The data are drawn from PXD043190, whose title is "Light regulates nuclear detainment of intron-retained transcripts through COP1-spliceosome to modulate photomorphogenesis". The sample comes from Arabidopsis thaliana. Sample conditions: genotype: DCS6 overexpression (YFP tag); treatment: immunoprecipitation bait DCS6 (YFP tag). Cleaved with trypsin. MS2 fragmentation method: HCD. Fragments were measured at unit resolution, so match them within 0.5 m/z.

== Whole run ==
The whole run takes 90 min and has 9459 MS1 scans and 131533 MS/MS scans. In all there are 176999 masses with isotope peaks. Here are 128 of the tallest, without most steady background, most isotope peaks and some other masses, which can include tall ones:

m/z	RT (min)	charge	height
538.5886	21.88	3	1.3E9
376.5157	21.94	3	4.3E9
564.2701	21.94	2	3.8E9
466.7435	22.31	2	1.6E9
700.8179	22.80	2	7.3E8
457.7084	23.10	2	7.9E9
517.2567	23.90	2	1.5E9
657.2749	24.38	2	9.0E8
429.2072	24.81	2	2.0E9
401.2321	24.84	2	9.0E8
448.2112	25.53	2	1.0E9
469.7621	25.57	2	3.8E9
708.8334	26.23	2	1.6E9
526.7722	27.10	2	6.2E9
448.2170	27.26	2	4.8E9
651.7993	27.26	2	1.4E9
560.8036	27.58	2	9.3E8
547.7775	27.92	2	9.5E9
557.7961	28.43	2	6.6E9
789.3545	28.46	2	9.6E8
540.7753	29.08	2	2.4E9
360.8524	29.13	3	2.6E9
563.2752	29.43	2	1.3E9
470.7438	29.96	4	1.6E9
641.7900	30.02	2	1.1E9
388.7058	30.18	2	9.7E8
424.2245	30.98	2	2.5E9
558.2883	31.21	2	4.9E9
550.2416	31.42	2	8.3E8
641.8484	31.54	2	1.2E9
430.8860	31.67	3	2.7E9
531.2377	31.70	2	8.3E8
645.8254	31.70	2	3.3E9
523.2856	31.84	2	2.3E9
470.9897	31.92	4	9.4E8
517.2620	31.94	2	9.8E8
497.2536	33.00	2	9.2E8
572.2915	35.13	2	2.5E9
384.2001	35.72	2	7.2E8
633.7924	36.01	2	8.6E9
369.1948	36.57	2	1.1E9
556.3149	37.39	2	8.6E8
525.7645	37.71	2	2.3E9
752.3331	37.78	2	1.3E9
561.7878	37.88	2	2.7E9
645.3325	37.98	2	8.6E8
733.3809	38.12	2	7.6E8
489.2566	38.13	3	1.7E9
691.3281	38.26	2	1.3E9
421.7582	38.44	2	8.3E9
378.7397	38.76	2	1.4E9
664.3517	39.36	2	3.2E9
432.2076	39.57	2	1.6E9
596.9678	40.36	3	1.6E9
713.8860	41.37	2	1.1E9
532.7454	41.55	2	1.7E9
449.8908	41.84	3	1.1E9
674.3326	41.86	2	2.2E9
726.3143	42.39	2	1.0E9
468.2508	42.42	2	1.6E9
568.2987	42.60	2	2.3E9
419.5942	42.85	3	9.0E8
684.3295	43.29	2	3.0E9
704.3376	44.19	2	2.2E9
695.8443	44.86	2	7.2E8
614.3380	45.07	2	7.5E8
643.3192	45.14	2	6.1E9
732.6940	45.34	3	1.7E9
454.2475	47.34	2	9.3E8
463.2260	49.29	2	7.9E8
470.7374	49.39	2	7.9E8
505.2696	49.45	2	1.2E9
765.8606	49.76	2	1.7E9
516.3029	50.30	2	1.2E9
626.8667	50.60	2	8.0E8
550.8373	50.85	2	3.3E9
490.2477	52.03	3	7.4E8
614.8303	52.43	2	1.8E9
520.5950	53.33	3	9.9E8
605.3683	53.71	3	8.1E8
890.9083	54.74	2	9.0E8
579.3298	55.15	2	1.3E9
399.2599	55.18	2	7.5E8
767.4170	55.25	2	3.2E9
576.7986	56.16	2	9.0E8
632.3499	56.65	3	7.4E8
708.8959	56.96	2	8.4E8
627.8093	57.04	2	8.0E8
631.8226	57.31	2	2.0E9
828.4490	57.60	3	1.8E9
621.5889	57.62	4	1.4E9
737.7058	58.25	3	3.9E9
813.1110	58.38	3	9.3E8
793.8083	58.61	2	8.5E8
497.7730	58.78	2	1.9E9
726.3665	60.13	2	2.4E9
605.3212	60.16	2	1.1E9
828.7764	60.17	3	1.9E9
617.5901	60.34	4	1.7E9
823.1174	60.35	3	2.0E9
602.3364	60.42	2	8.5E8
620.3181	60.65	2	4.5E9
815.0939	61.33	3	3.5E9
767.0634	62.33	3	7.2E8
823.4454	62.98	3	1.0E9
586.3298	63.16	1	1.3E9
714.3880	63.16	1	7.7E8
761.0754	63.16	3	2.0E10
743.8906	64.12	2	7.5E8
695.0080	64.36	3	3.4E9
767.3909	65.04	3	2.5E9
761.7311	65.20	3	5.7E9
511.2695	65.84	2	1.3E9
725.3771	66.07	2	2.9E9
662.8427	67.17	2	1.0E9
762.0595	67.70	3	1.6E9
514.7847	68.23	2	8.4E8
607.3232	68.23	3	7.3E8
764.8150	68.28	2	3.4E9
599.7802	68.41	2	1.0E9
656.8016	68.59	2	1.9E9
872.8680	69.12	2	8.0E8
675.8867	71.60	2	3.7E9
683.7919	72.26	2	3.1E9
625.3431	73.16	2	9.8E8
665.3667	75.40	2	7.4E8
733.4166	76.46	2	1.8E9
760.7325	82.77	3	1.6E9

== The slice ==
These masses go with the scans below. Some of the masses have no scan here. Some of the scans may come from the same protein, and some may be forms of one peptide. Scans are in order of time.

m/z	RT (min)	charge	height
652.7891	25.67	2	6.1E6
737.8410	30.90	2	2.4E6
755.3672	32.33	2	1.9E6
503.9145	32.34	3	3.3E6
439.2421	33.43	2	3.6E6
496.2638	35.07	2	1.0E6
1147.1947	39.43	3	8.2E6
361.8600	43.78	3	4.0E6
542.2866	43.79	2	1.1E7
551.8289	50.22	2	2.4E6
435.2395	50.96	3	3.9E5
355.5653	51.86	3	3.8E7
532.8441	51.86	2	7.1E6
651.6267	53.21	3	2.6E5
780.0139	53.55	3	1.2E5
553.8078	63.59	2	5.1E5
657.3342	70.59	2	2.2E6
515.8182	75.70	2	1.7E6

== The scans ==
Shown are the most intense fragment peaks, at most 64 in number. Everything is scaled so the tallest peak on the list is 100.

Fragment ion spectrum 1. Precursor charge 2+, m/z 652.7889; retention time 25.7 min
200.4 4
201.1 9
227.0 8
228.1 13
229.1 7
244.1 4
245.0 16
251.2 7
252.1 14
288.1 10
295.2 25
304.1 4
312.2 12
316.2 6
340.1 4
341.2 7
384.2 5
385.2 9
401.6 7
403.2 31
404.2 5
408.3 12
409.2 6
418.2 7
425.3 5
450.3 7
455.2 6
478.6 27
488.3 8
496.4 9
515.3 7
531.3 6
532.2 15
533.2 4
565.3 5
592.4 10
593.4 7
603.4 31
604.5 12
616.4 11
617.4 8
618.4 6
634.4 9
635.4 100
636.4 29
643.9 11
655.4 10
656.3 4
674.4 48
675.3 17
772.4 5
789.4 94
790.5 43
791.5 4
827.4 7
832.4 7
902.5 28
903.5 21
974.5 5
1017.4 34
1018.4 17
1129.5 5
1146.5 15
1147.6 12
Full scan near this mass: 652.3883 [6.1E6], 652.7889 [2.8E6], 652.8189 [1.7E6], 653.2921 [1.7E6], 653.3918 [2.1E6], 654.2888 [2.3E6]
Annotation: 304.1 (y2 +ER), 418.2 (y3 +N), 532.2 (y4 +N), 603.4 (y5 +A), 674.4 (y6 +A), 789.4 (y7 +D), 902.5 (y8 +I), 1017.4 (y9 +D), 1146.5 (y10 +E), 288.1 (b3 +SAE), 403.2 (b4 +D), 515.3 (y4-NH3), 772.4 (y7-NH3), 1129.5 (y10-NH3), 385.2 (b4-H2O), 488.3 (a5), 643.9 (prec-H2O 2+), 404.2 (b4 M+1), 533.2 (y4 M+1), 604.5 (y5 M+1), 675.3 (y6 M+1), 790.5 (y7 M+1), 1018.4 (y9 M+1), 1147.6 (y10 M+1)
Peptide: SAEDIDAANNER [secure]
Protein: Presequence protease 1, chloroplastic/mitochondrial (PREP1, Q9LJL3)

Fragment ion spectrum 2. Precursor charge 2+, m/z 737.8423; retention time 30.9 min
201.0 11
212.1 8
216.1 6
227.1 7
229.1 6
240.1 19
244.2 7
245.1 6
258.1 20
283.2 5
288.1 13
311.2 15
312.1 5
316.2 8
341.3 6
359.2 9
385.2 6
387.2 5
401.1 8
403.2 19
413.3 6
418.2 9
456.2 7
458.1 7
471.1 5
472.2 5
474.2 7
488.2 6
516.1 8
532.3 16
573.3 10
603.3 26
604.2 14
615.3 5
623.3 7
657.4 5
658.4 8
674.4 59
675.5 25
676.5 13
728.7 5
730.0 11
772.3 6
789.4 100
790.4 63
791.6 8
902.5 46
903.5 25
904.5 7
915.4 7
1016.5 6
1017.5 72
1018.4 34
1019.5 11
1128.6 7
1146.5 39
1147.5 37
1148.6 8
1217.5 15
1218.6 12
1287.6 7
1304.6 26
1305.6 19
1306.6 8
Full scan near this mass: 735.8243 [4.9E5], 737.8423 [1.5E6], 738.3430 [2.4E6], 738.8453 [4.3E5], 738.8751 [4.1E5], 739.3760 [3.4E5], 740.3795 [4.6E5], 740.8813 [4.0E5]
Relative to scan 1, the neutral mass is about 170.11 Da heavier. Shared peaks include scan 1's y3, y4, y5, y6, y7, y8, y9 and y10. Moved by the same mass: that scan's b4 to 573.3 (b6 here).
Annotation: 418.2 (y3 +NER), 532.3 (y4 +N), 603.3 (y5 +A), 674.4 (y6 +A), 789.4 (y7 +D), 902.5 (y8 +I), 1017.5 (y9 +D), 1146.5 (y10 +E), 1217.5 (y11 +A), 1304.6 (y12 +S), 258.1 (b3 +VAS), 573.3 (b6 +AED), 401.1 (y3-NH3), 657.4 (y6-NH3), 772.3 (y7-NH3), 1128.6 (y10-H2O), 1287.6 (y12-NH3), 240.1 (b3-H2O), 311.2 (b4-H2O), 658.4 (a7), 915.4 (a10), 675.5 (y6 M+1), 790.4 (y7 M+1), 903.5 (y8 M+1), 1018.4 (y9 M+1), 1218.6 (y11 M+1), 1305.6 (y12 M+1)
Peptide: VASAEDIDAANNER [secure]
Protein: Presequence protease 1, chloroplastic/mitochondrial (PREP1, Q9LJL3)

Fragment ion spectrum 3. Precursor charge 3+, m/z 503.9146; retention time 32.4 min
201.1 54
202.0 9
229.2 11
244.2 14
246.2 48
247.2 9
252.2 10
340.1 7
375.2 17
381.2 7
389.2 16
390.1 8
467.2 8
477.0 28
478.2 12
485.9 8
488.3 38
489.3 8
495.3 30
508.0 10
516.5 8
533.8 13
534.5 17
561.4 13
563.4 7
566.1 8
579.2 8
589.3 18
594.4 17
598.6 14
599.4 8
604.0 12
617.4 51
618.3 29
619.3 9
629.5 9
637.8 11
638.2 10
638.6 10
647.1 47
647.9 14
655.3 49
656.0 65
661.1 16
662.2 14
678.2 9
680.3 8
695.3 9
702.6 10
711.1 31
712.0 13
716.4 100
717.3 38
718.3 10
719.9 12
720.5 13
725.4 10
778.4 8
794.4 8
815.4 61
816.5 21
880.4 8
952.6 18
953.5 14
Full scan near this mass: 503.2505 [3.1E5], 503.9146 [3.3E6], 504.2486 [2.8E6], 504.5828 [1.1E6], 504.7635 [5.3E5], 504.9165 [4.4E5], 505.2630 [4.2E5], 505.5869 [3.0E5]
Annotation: 246.2 (y2 +AR), 375.2 (y3 +E), 488.3 (y4 +L), 617.4 (y5 +E), 716.4 (y6 +V), 815.4 (y7 +V), 952.6 (y8 +H), 477.0 (y8 2+), 533.8 (y9 2+ +N), 598.6 (y10 2+ +E), 655.3 (y11 2+ +N), 719.9 (y12 2+ +E), 201.1 (b2 +AE), 695.3 (b6), 794.4 (b7 +V), 229.2 (y2-NH3), 489.3 (y4 M+1), 717.3 (y6 M+1), 816.5 (y7 M+1)
Peptide: AENENHVVELEAR [secure]
Protein: Tocopherol cyclase, chloroplastic (VTE1, Q94FY7)

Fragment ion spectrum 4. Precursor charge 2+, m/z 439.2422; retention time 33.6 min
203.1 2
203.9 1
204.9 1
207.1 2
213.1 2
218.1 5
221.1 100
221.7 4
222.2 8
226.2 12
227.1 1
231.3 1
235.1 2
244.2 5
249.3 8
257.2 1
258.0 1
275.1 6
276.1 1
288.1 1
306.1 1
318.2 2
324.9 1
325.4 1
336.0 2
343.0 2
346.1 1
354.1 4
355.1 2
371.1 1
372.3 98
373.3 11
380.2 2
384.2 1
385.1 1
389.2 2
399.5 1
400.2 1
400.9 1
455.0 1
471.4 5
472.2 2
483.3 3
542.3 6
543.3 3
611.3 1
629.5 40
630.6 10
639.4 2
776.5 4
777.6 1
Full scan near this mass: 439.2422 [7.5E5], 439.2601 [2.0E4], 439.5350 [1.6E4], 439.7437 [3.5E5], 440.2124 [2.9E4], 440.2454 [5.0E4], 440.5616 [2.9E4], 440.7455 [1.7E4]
Annotation: 218.1 (y2 +AK), 275.1 (y3 +G), 372.3 (y4 +P), 471.4 (y5 +V), 542.3 (y6 +A), 629.5 (y7 +S), 776.5 (y8 +F), 249.3 (b2 +TF), 318.2 (b3-H2O), 221.1 (a2), 373.3 (y4 M+1), 543.3 (y6 M+1), 630.6 (y7 M+1), 777.6 (y8 M+1)
Peptide: TFSAVPGAK [secure]
Protein: Tocopherol cyclase, chloroplastic (VTE1, Q94FY7)

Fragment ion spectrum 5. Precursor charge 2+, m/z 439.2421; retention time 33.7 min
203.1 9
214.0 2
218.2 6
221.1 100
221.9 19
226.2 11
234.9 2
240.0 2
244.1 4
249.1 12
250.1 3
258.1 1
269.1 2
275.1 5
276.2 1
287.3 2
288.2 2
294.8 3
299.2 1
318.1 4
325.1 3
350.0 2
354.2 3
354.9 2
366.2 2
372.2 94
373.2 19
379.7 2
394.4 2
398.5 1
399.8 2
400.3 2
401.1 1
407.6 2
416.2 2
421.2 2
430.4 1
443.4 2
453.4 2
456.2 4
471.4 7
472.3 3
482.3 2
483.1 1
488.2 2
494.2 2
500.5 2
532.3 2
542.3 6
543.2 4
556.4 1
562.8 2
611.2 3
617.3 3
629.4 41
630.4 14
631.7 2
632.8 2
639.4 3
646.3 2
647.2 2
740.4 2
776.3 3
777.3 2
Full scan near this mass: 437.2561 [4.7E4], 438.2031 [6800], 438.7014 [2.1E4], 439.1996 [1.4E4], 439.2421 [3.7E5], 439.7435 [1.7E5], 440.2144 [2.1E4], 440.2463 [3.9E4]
The same precursor as scan 4 and at about the same time. Shared peaks include that scan's b2, y2, y3, y4, y5, y6 and y7.
Annotation: 218.2 (y2 +AK), 275.1 (y3 +G), 372.2 (y4 +P), 471.4 (y5 +V), 542.3 (y6 +A), 629.4 (y7 +S), 249.1 (b2 +TF), 354.2 (y4-H2O), 611.2 (y7-H2O), 318.1 (b3-H2O), 488.2 (b5-H2O), 221.1 (a2), 373.2 (y4 M+1), 472.3 (y5 M+1), 630.4 (y7 M+1)
Peptide: TFSAVPGAK [secure]
Protein: Tocopherol cyclase, chloroplastic (VTE1, Q94FY7)

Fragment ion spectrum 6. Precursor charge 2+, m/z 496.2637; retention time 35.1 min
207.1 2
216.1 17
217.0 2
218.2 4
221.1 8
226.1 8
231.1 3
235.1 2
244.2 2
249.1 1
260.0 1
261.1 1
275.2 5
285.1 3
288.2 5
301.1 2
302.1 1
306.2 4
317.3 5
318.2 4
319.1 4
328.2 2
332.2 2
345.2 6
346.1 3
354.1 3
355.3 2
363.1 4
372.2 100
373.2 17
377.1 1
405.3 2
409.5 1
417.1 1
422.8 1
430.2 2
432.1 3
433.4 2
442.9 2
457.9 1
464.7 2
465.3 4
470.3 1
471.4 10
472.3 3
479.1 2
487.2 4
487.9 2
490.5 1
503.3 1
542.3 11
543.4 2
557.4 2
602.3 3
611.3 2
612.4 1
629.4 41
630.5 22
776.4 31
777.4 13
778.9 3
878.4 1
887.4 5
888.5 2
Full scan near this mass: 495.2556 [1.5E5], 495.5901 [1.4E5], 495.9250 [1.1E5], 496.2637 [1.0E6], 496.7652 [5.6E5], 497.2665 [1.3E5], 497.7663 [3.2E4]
Compared with scan 4, the neutral mass is about 114.04 Da heavier. Shared peaks include scan 4's y2, y3, y4, y5, y6, y7 and y8. Moved by the same mass: that scan's b2 to 363.1 (b3 here).
Annotation: 218.2 (y2 +AK), 275.2 (y3 +G), 372.2 (y4 +P), 471.4 (y5 +V), 542.3 (y6 +A), 629.4 (y7 +S), 776.4 (y8 +F), 216.1 (b2 +NT), 363.1 (b3 +F), 345.2 (b3-H2O), 602.3 (b6-H2O), 373.2 (y4 M+1), 472.3 (y5 M+1), 543.4 (y6 M+1), 630.5 (y7 M+1), 777.4 (y8 M+1)
Peptide: NTFSAVPGAK [secure]
Protein: Tocopherol cyclase, chloroplastic (VTE1, Q94FY7)

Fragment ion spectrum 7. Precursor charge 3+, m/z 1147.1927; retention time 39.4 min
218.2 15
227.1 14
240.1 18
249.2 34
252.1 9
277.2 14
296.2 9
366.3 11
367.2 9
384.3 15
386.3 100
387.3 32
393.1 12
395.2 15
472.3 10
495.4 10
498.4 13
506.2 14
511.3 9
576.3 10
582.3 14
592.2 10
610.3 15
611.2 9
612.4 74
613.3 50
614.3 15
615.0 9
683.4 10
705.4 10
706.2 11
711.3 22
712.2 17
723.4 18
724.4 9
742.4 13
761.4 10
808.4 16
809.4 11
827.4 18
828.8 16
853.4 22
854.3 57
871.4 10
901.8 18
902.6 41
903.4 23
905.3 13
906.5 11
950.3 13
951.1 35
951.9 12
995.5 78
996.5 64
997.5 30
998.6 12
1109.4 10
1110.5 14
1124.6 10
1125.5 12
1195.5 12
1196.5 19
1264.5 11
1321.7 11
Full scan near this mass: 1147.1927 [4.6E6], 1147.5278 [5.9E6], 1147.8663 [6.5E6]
Annotation: 218.2 (y2 +AK), 386.3 (y4 +PA), 612.4 (y6 +PE), 827.4 (y8 +SQ), 995.5 (y10 +PA), 498.4 (y10 2+), 1124.6 (y11 +E), 1195.5 (y12 +A), 853.4 (y17 2+), 901.8 (y18 2+ +P), 277.2 (b2 +YL), 506.2 (b4 +ND), 1109.4 (b9), 1196.5 (b10 +S), 723.4 (y7-NH3), 249.2 (a2), 387.3 (y4 M+1), 724.4 (y7-NH3 M+1)
Peptide: YLNDYESSHSTGAGGPPPPTSQAEPASQPEPAAK as its M+1 isotope [uncertain] / YLNDYESSHSTGAGGPPPPTSQ[Deamidated]AEPASQPEPAAK [outside chance]
The extra dalton could be deamidation or an isotope peak.
Protein: Nodulin-related protein 2 (At1g13930, Q9XI93), if the peptide is right

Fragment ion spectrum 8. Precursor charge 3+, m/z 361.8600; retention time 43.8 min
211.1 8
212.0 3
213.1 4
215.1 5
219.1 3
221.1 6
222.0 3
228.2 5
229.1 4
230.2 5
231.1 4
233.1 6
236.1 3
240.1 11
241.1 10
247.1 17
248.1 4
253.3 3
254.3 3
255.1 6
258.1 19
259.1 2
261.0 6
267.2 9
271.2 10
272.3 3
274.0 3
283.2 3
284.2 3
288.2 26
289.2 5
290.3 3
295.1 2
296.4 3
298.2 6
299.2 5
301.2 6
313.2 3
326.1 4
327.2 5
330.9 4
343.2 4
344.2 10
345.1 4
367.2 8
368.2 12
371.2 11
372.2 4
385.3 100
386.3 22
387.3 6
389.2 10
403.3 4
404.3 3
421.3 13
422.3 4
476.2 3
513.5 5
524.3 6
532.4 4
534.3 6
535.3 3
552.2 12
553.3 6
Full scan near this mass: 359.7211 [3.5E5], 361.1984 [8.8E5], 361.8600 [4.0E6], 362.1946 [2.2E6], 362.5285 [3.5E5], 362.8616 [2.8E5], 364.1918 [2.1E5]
Annotation: 288.2 (y2 +IR), 385.3 (y3 +P), 532.4 (y4 +F), 267.2 (y4 2+), 258.1 (b2 +KE), 389.2 (b3 +M), 552.2 (b4 +Y), 271.2 (y2-NH3), 368.2 (y3-NH3), 240.1 (b2-H2O), 371.2 (b3-H2O), 230.2 (a2), 386.3 (y3 M+1), 553.3 (b4 M+1)
Peptide: KEMYFPIR [secure]
Protein: Large ribosomal subunit protein uL29z (RPL35A, Q9SF53) (or a close relative)

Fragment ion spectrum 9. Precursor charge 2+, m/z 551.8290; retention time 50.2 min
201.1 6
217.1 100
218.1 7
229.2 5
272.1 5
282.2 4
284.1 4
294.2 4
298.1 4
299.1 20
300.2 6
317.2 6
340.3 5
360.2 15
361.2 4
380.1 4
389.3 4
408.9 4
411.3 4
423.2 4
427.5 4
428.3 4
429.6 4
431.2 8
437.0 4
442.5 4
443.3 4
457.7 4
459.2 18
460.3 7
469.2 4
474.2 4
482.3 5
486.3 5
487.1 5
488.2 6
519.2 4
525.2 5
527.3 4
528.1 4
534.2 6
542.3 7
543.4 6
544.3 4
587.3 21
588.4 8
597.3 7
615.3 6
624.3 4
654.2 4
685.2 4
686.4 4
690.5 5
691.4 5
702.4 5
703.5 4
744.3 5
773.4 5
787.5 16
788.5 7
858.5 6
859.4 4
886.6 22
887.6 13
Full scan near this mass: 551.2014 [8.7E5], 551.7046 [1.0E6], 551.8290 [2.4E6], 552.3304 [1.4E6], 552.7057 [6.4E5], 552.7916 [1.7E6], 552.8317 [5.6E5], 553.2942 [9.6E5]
Annotation: 217.1 (y2 +PT), 201.1 (b2 +IS), 300.2 (b3 +V), 428.3 (b4 +K), 525.2 (b5 +P), 624.3 (b6 +V), 787.5 (b7 +Y), 886.6 (b8 +V), 298.1 (y3-H2O), 299.1 (y3-NH3), 282.2 (b3-H2O), 411.3 (b4-NH3), 272.1 (a3), 788.5 (b7 M+1), 887.6 (b8 M+1)
Peptide: ISVKPVYVPT [secure]
Protein: Tocopherol cyclase, chloroplastic (VTE1, Q94FY7)

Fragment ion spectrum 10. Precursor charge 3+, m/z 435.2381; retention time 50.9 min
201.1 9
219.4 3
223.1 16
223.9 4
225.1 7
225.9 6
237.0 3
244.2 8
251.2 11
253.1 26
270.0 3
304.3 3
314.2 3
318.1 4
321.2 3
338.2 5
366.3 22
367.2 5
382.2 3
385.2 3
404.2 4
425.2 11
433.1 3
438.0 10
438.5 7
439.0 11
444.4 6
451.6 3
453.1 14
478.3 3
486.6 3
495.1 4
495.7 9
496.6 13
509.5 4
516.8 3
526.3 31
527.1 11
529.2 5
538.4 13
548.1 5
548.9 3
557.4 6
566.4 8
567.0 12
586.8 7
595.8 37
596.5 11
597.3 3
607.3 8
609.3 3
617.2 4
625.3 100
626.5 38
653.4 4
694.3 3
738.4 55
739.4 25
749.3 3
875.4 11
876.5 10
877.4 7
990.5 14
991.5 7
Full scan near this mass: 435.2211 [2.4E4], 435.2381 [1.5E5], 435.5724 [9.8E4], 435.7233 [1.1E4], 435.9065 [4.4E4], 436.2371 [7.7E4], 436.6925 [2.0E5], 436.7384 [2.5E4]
Annotation: 338.2 (y2 +YR), 526.3 (y4 +ST), 625.3 (y5 +V), 738.4 (y6 +I), 875.4 (y7 +H), 438.5 (y7 2+), 990.5 (y8 +D), 495.7 (y8 2+), 595.8 (y10 2+ +SI), 201.1 (b2 +LS), 314.2 (b3 +I), 566.4 (b5 +DH), 321.2 (y2-NH3), 607.3 (y5-H2O), 527.1 (y4 M+1), 626.5 (y5 M+1), 739.4 (y6 M+1), 991.5 (y8 M+1)
Peptide: LSIDHIVSTYR [secure]
Protein: Probable alpha,alpha-trehalose-phosphate synthase [UDP-forming] 9 (TPS9, Q9LRA7)

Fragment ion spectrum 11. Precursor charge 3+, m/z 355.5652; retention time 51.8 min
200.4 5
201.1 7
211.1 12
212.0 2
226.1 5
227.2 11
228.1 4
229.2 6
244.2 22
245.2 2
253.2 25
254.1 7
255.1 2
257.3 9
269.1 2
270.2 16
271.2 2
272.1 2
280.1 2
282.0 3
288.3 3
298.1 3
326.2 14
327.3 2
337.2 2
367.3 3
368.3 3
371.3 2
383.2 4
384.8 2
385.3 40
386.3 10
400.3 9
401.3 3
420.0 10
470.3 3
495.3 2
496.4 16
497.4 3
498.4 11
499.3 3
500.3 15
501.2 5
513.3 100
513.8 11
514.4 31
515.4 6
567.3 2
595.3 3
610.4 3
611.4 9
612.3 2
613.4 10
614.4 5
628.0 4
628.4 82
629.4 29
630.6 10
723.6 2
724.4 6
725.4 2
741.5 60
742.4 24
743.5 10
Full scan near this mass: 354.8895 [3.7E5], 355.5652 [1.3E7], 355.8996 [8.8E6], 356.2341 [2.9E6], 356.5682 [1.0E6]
Annotation: 244.2 (y2 +PK), 400.3 (y3 +R), 513.3 (y4 +L), 257.3 (y4 2+), 628.4 (y5 +D), 741.5 (y6 +L), 371.3 (y6 2+), 420.0 (y7 2+ +P), 227.2 (b2 +LL), 383.2 (y3-NH3), 496.4 (y4-NH3), 611.4 (y5-NH3), 401.3 (y3 M+1), 497.4 (y4-NH3 M+1), 612.3 (y5-NH3 M+1), 629.4 (y5 M+1), 742.4 (y6 M+1)
Peptide: LLPLDLRPK [secure]
Protein: Large ribosomal subunit protein uL29z (RPL35A, Q9SF53) (or a close relative)

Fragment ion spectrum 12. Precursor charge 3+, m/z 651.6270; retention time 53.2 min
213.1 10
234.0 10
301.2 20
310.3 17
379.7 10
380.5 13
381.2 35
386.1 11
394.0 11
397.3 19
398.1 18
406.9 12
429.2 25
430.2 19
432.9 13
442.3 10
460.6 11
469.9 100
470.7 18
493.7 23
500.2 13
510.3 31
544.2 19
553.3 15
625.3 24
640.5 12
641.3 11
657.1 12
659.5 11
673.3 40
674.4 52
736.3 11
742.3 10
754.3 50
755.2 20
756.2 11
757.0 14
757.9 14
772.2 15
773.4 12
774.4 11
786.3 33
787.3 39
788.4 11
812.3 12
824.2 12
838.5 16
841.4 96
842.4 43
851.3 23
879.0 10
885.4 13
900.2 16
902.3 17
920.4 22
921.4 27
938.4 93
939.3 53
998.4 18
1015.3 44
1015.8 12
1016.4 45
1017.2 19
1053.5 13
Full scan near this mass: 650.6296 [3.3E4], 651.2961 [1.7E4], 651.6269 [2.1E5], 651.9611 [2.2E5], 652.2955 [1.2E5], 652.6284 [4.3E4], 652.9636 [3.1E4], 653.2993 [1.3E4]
Annotation: 397.3 (y3 +SYK), 510.3 (y4 +I), 625.3 (y5 +D), 754.3 (y6 +E), 841.4 (y7 +S), 938.4 (y8 +P), 469.9 (y8 2+), 1053.5 (y9 +D), 641.3 (y11 2+ +LN), 787.3 (y13 2+ +YE), 381.2 (b3 +GWH), 544.2 (b4 +Y), 673.3 (b5 +E), 786.3 (b6 +L), 1015.3 (b8 +ND), 755.2 (y6 M+1), 842.4 (y7 M+1), 939.3 (y8 M+1)
Peptide: GWHYELNDPSEDISYK [secure]
Protein: Presequence protease 1, chloroplastic/mitochondrial (PREP1, Q9LJL3) (or a close relative)

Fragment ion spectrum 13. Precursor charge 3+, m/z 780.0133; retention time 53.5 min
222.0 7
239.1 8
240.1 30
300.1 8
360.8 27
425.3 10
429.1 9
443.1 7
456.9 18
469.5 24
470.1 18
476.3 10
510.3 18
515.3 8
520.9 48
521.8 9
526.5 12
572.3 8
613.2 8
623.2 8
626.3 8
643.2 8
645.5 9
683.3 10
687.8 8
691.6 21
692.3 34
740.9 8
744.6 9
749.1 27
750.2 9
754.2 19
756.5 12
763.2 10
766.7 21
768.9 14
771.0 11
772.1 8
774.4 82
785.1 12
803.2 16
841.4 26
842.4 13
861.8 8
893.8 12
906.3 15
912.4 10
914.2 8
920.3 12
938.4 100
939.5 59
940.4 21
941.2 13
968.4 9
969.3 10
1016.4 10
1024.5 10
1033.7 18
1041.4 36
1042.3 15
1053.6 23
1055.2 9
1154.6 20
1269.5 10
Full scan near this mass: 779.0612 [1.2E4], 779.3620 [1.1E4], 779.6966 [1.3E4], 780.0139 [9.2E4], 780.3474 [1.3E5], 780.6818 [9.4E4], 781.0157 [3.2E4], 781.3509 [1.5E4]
Relative to scan 12, the neutral mass is about 385.16 Da heavier. The peaks in common include that scan's y4, y6, y7, y8 and y9.
Annotation: 510.3 (y4), 754.2 (y6 +ED), 841.4 (y7 +S), 938.4 (y8 +P), 1053.6 (y9 +D), 1041.4 (y17 2+), 443.1 (b4), 222.0 (b4 2+), 643.2 (b10 2+), 239.1 (b2-H2O), 240.1 (b2-NH3), 912.4 (b7-NH3), 692.3 (b11-H2O 2+ or b11-NH3 2+), 774.4 (prec-H2O 3+), 842.4 (y7 M+1), 939.5 (y8 M+1)
Peptide: QQEGWHYELNDPSEDISYK [probable]
Protein: Presequence protease 1, chloroplastic/mitochondrial (PREP1, Q9LJL3) (or a close relative)

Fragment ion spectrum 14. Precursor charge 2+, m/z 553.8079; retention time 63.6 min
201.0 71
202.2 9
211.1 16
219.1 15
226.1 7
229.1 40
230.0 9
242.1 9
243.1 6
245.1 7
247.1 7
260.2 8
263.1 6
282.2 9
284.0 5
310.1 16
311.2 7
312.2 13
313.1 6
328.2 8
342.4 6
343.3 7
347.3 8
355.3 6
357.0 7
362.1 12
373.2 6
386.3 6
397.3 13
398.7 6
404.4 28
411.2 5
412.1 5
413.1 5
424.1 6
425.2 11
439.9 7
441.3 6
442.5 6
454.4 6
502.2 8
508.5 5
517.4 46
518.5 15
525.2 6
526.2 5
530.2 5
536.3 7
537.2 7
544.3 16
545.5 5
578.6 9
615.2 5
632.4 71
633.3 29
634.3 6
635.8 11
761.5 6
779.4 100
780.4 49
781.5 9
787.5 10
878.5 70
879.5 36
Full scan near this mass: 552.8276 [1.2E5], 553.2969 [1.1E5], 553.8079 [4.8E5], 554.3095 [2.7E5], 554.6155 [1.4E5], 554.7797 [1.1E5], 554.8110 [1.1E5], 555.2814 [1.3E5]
Annotation: 260.2 (y2 +LK), 347.3 (y3 +S), 404.4 (y4 +G), 517.4 (y5 +I), 632.4 (y6 +D), 779.4 (y7 +F), 878.5 (y8 +V), 439.9 (y8 2+), 229.1 (b2 +EV), 328.2 (b3 +V), 242.1 (y2-H2O), 386.3 (y4-H2O), 761.5 (y7-H2O), 211.1 (b2-H2O), 310.1 (b3-H2O), 201.0 (a2), 518.5 (y5 M+1), 633.3 (y6 M+1), 780.4 (y7 M+1), 879.5 (y8 M+1)
Peptide: EVVFDIGSLK [secure]
Protein: Presequence protease 1, chloroplastic/mitochondrial (PREP1, Q9LJL3)

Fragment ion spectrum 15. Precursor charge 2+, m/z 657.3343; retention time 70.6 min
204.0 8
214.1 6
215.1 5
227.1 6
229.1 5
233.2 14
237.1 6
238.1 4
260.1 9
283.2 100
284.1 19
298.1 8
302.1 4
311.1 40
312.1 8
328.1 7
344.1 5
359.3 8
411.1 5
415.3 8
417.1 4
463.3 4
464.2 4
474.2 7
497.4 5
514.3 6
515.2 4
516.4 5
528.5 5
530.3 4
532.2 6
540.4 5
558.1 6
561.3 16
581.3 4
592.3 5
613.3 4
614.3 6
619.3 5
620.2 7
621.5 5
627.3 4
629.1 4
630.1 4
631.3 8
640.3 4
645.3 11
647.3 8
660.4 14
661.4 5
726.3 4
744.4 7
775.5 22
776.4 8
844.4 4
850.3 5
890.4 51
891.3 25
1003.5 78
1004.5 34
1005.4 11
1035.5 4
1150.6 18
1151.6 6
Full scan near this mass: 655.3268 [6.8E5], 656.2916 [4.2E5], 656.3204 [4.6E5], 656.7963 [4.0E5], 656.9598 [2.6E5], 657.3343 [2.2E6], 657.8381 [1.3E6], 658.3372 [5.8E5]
Annotation: 260.1 (y2 +LK), 359.3 (y3 +V), 474.2 (y4 +D), 561.3 (y5 +S), 660.4 (y6 +V), 775.5 (y7 +D), 890.4 (y8 +D), 1003.5 (y9 +L), 1150.6 (y10 +F), 311.1 (b2 +YF), 283.2 (a2), 661.4 (y6 M+1), 776.4 (y7 M+1), 891.3 (y8 M+1), 1004.5 (y9 M+1), 1151.6 (y10 M+1)
Peptide: YFLDDVSDVLK [secure]
Protein: Probable alpha,alpha-trehalose-phosphate synthase [UDP-forming] 9 (TPS9, Q9LRA7)

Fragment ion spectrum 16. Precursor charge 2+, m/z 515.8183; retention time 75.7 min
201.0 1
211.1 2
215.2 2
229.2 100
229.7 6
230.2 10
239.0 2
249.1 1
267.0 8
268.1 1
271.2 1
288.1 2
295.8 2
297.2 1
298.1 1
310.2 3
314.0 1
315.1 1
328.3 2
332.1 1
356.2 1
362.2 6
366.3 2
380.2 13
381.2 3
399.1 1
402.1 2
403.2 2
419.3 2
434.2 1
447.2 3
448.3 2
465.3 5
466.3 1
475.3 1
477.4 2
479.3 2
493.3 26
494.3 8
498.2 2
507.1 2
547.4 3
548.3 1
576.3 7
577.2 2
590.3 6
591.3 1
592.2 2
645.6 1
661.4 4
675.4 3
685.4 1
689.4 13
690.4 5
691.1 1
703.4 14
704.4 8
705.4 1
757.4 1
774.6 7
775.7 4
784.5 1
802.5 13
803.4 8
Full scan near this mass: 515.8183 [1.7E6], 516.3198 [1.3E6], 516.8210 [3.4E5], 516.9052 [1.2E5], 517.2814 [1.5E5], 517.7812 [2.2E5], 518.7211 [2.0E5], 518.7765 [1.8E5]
Annotation: 229.2 (y2 +PL), 267.0 (b2 +HE), 380.2 (b3 +L), 493.3 (b4 +L), 590.3 (b5 +P), 703.4 (b6 +L), 802.5 (b7 +V), 310.2 (y3-H2O), 362.2 (b3-H2O), 465.3 (a4), 675.4 (a6), 774.6 (a7), 381.2 (b3 M+1), 494.3 (b4 M+1), 591.3 (b5 M+1), 704.4 (b6 M+1), 803.4 (b7 M+1)
Peptide: HELLPLVPL [secure]
Protein: Presequence protease 1, chloroplastic/mitochondrial (PREP1, Q9LJL3)

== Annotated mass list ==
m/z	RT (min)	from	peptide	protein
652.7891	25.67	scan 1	SAEDIDAANNER	PREP1
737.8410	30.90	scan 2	VASAEDIDAANNER	PREP1
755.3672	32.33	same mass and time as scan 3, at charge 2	AENENHVVELEAR	VTE1
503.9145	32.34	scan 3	AENENHVVELEAR	VTE1
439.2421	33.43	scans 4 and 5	TFSAVPGAK	VTE1
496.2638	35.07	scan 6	NTFSAVPGAK	VTE1
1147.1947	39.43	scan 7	YLNDYESSHSTGAGGPPPPTSQAEPASQPEPAAK as its M+1 isotope (uncertain)	At1g13930, if the peptide is right
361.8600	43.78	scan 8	KEMYFPIR	RPL35A (or a close relative)
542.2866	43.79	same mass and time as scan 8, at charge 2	KEMYFPIR	RPL35A (or a close relative)
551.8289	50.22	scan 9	ISVKPVYVPT	VTE1
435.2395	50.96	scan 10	LSIDHIVSTYR	TPS9
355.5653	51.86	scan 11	LLPLDLRPK	RPL35A (or a close relative)
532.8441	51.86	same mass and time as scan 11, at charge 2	LLPLDLRPK	RPL35A (or a close relative)
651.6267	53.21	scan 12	GWHYELNDPSEDISYK	PREP1 (or a close relative)
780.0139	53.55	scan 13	QQEGWHYELNDPSEDISYK	PREP1 (or a close relative)
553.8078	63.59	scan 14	EVVFDIGSLK	PREP1
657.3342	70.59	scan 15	YFLDDVSDVLK	TPS9
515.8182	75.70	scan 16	HELLPLVPL	PREP1

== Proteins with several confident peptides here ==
- Scans 1, 2, 12, 13, 14 and 16: 6 peptides of Presequence protease 1, chloroplastic/mitochondrial (PREP1, Q9LJL3). These scans cover residues 238-256, 663-681 and 1057-1070 of its 1080 residues. 2 of the peptides could also come from a close relative.
- Scans 3, 4, 5, 6 and 9: 4 peptides of Tocopherol cyclase, chloroplastic (VTE1, Q94FY7). These scans cover residues 60-69, 171-180 and 373-385 of its 488 residues.
- Scans 8 and 11: 2 peptides of Large ribosomal subunit protein uL29z (RPL35A, Q9SF53). These scans cover residues 78-86 and 110-117 of its 123 residues. Each could also come from a close relative.
- Scans 10 and 15: 2 peptides of Probable alpha,alpha-trehalose-phosphate synthase [UDP-forming] 9 (TPS9, Q9LRA7). These scans cover residues 577-587 and 824-834 of its 867 residues.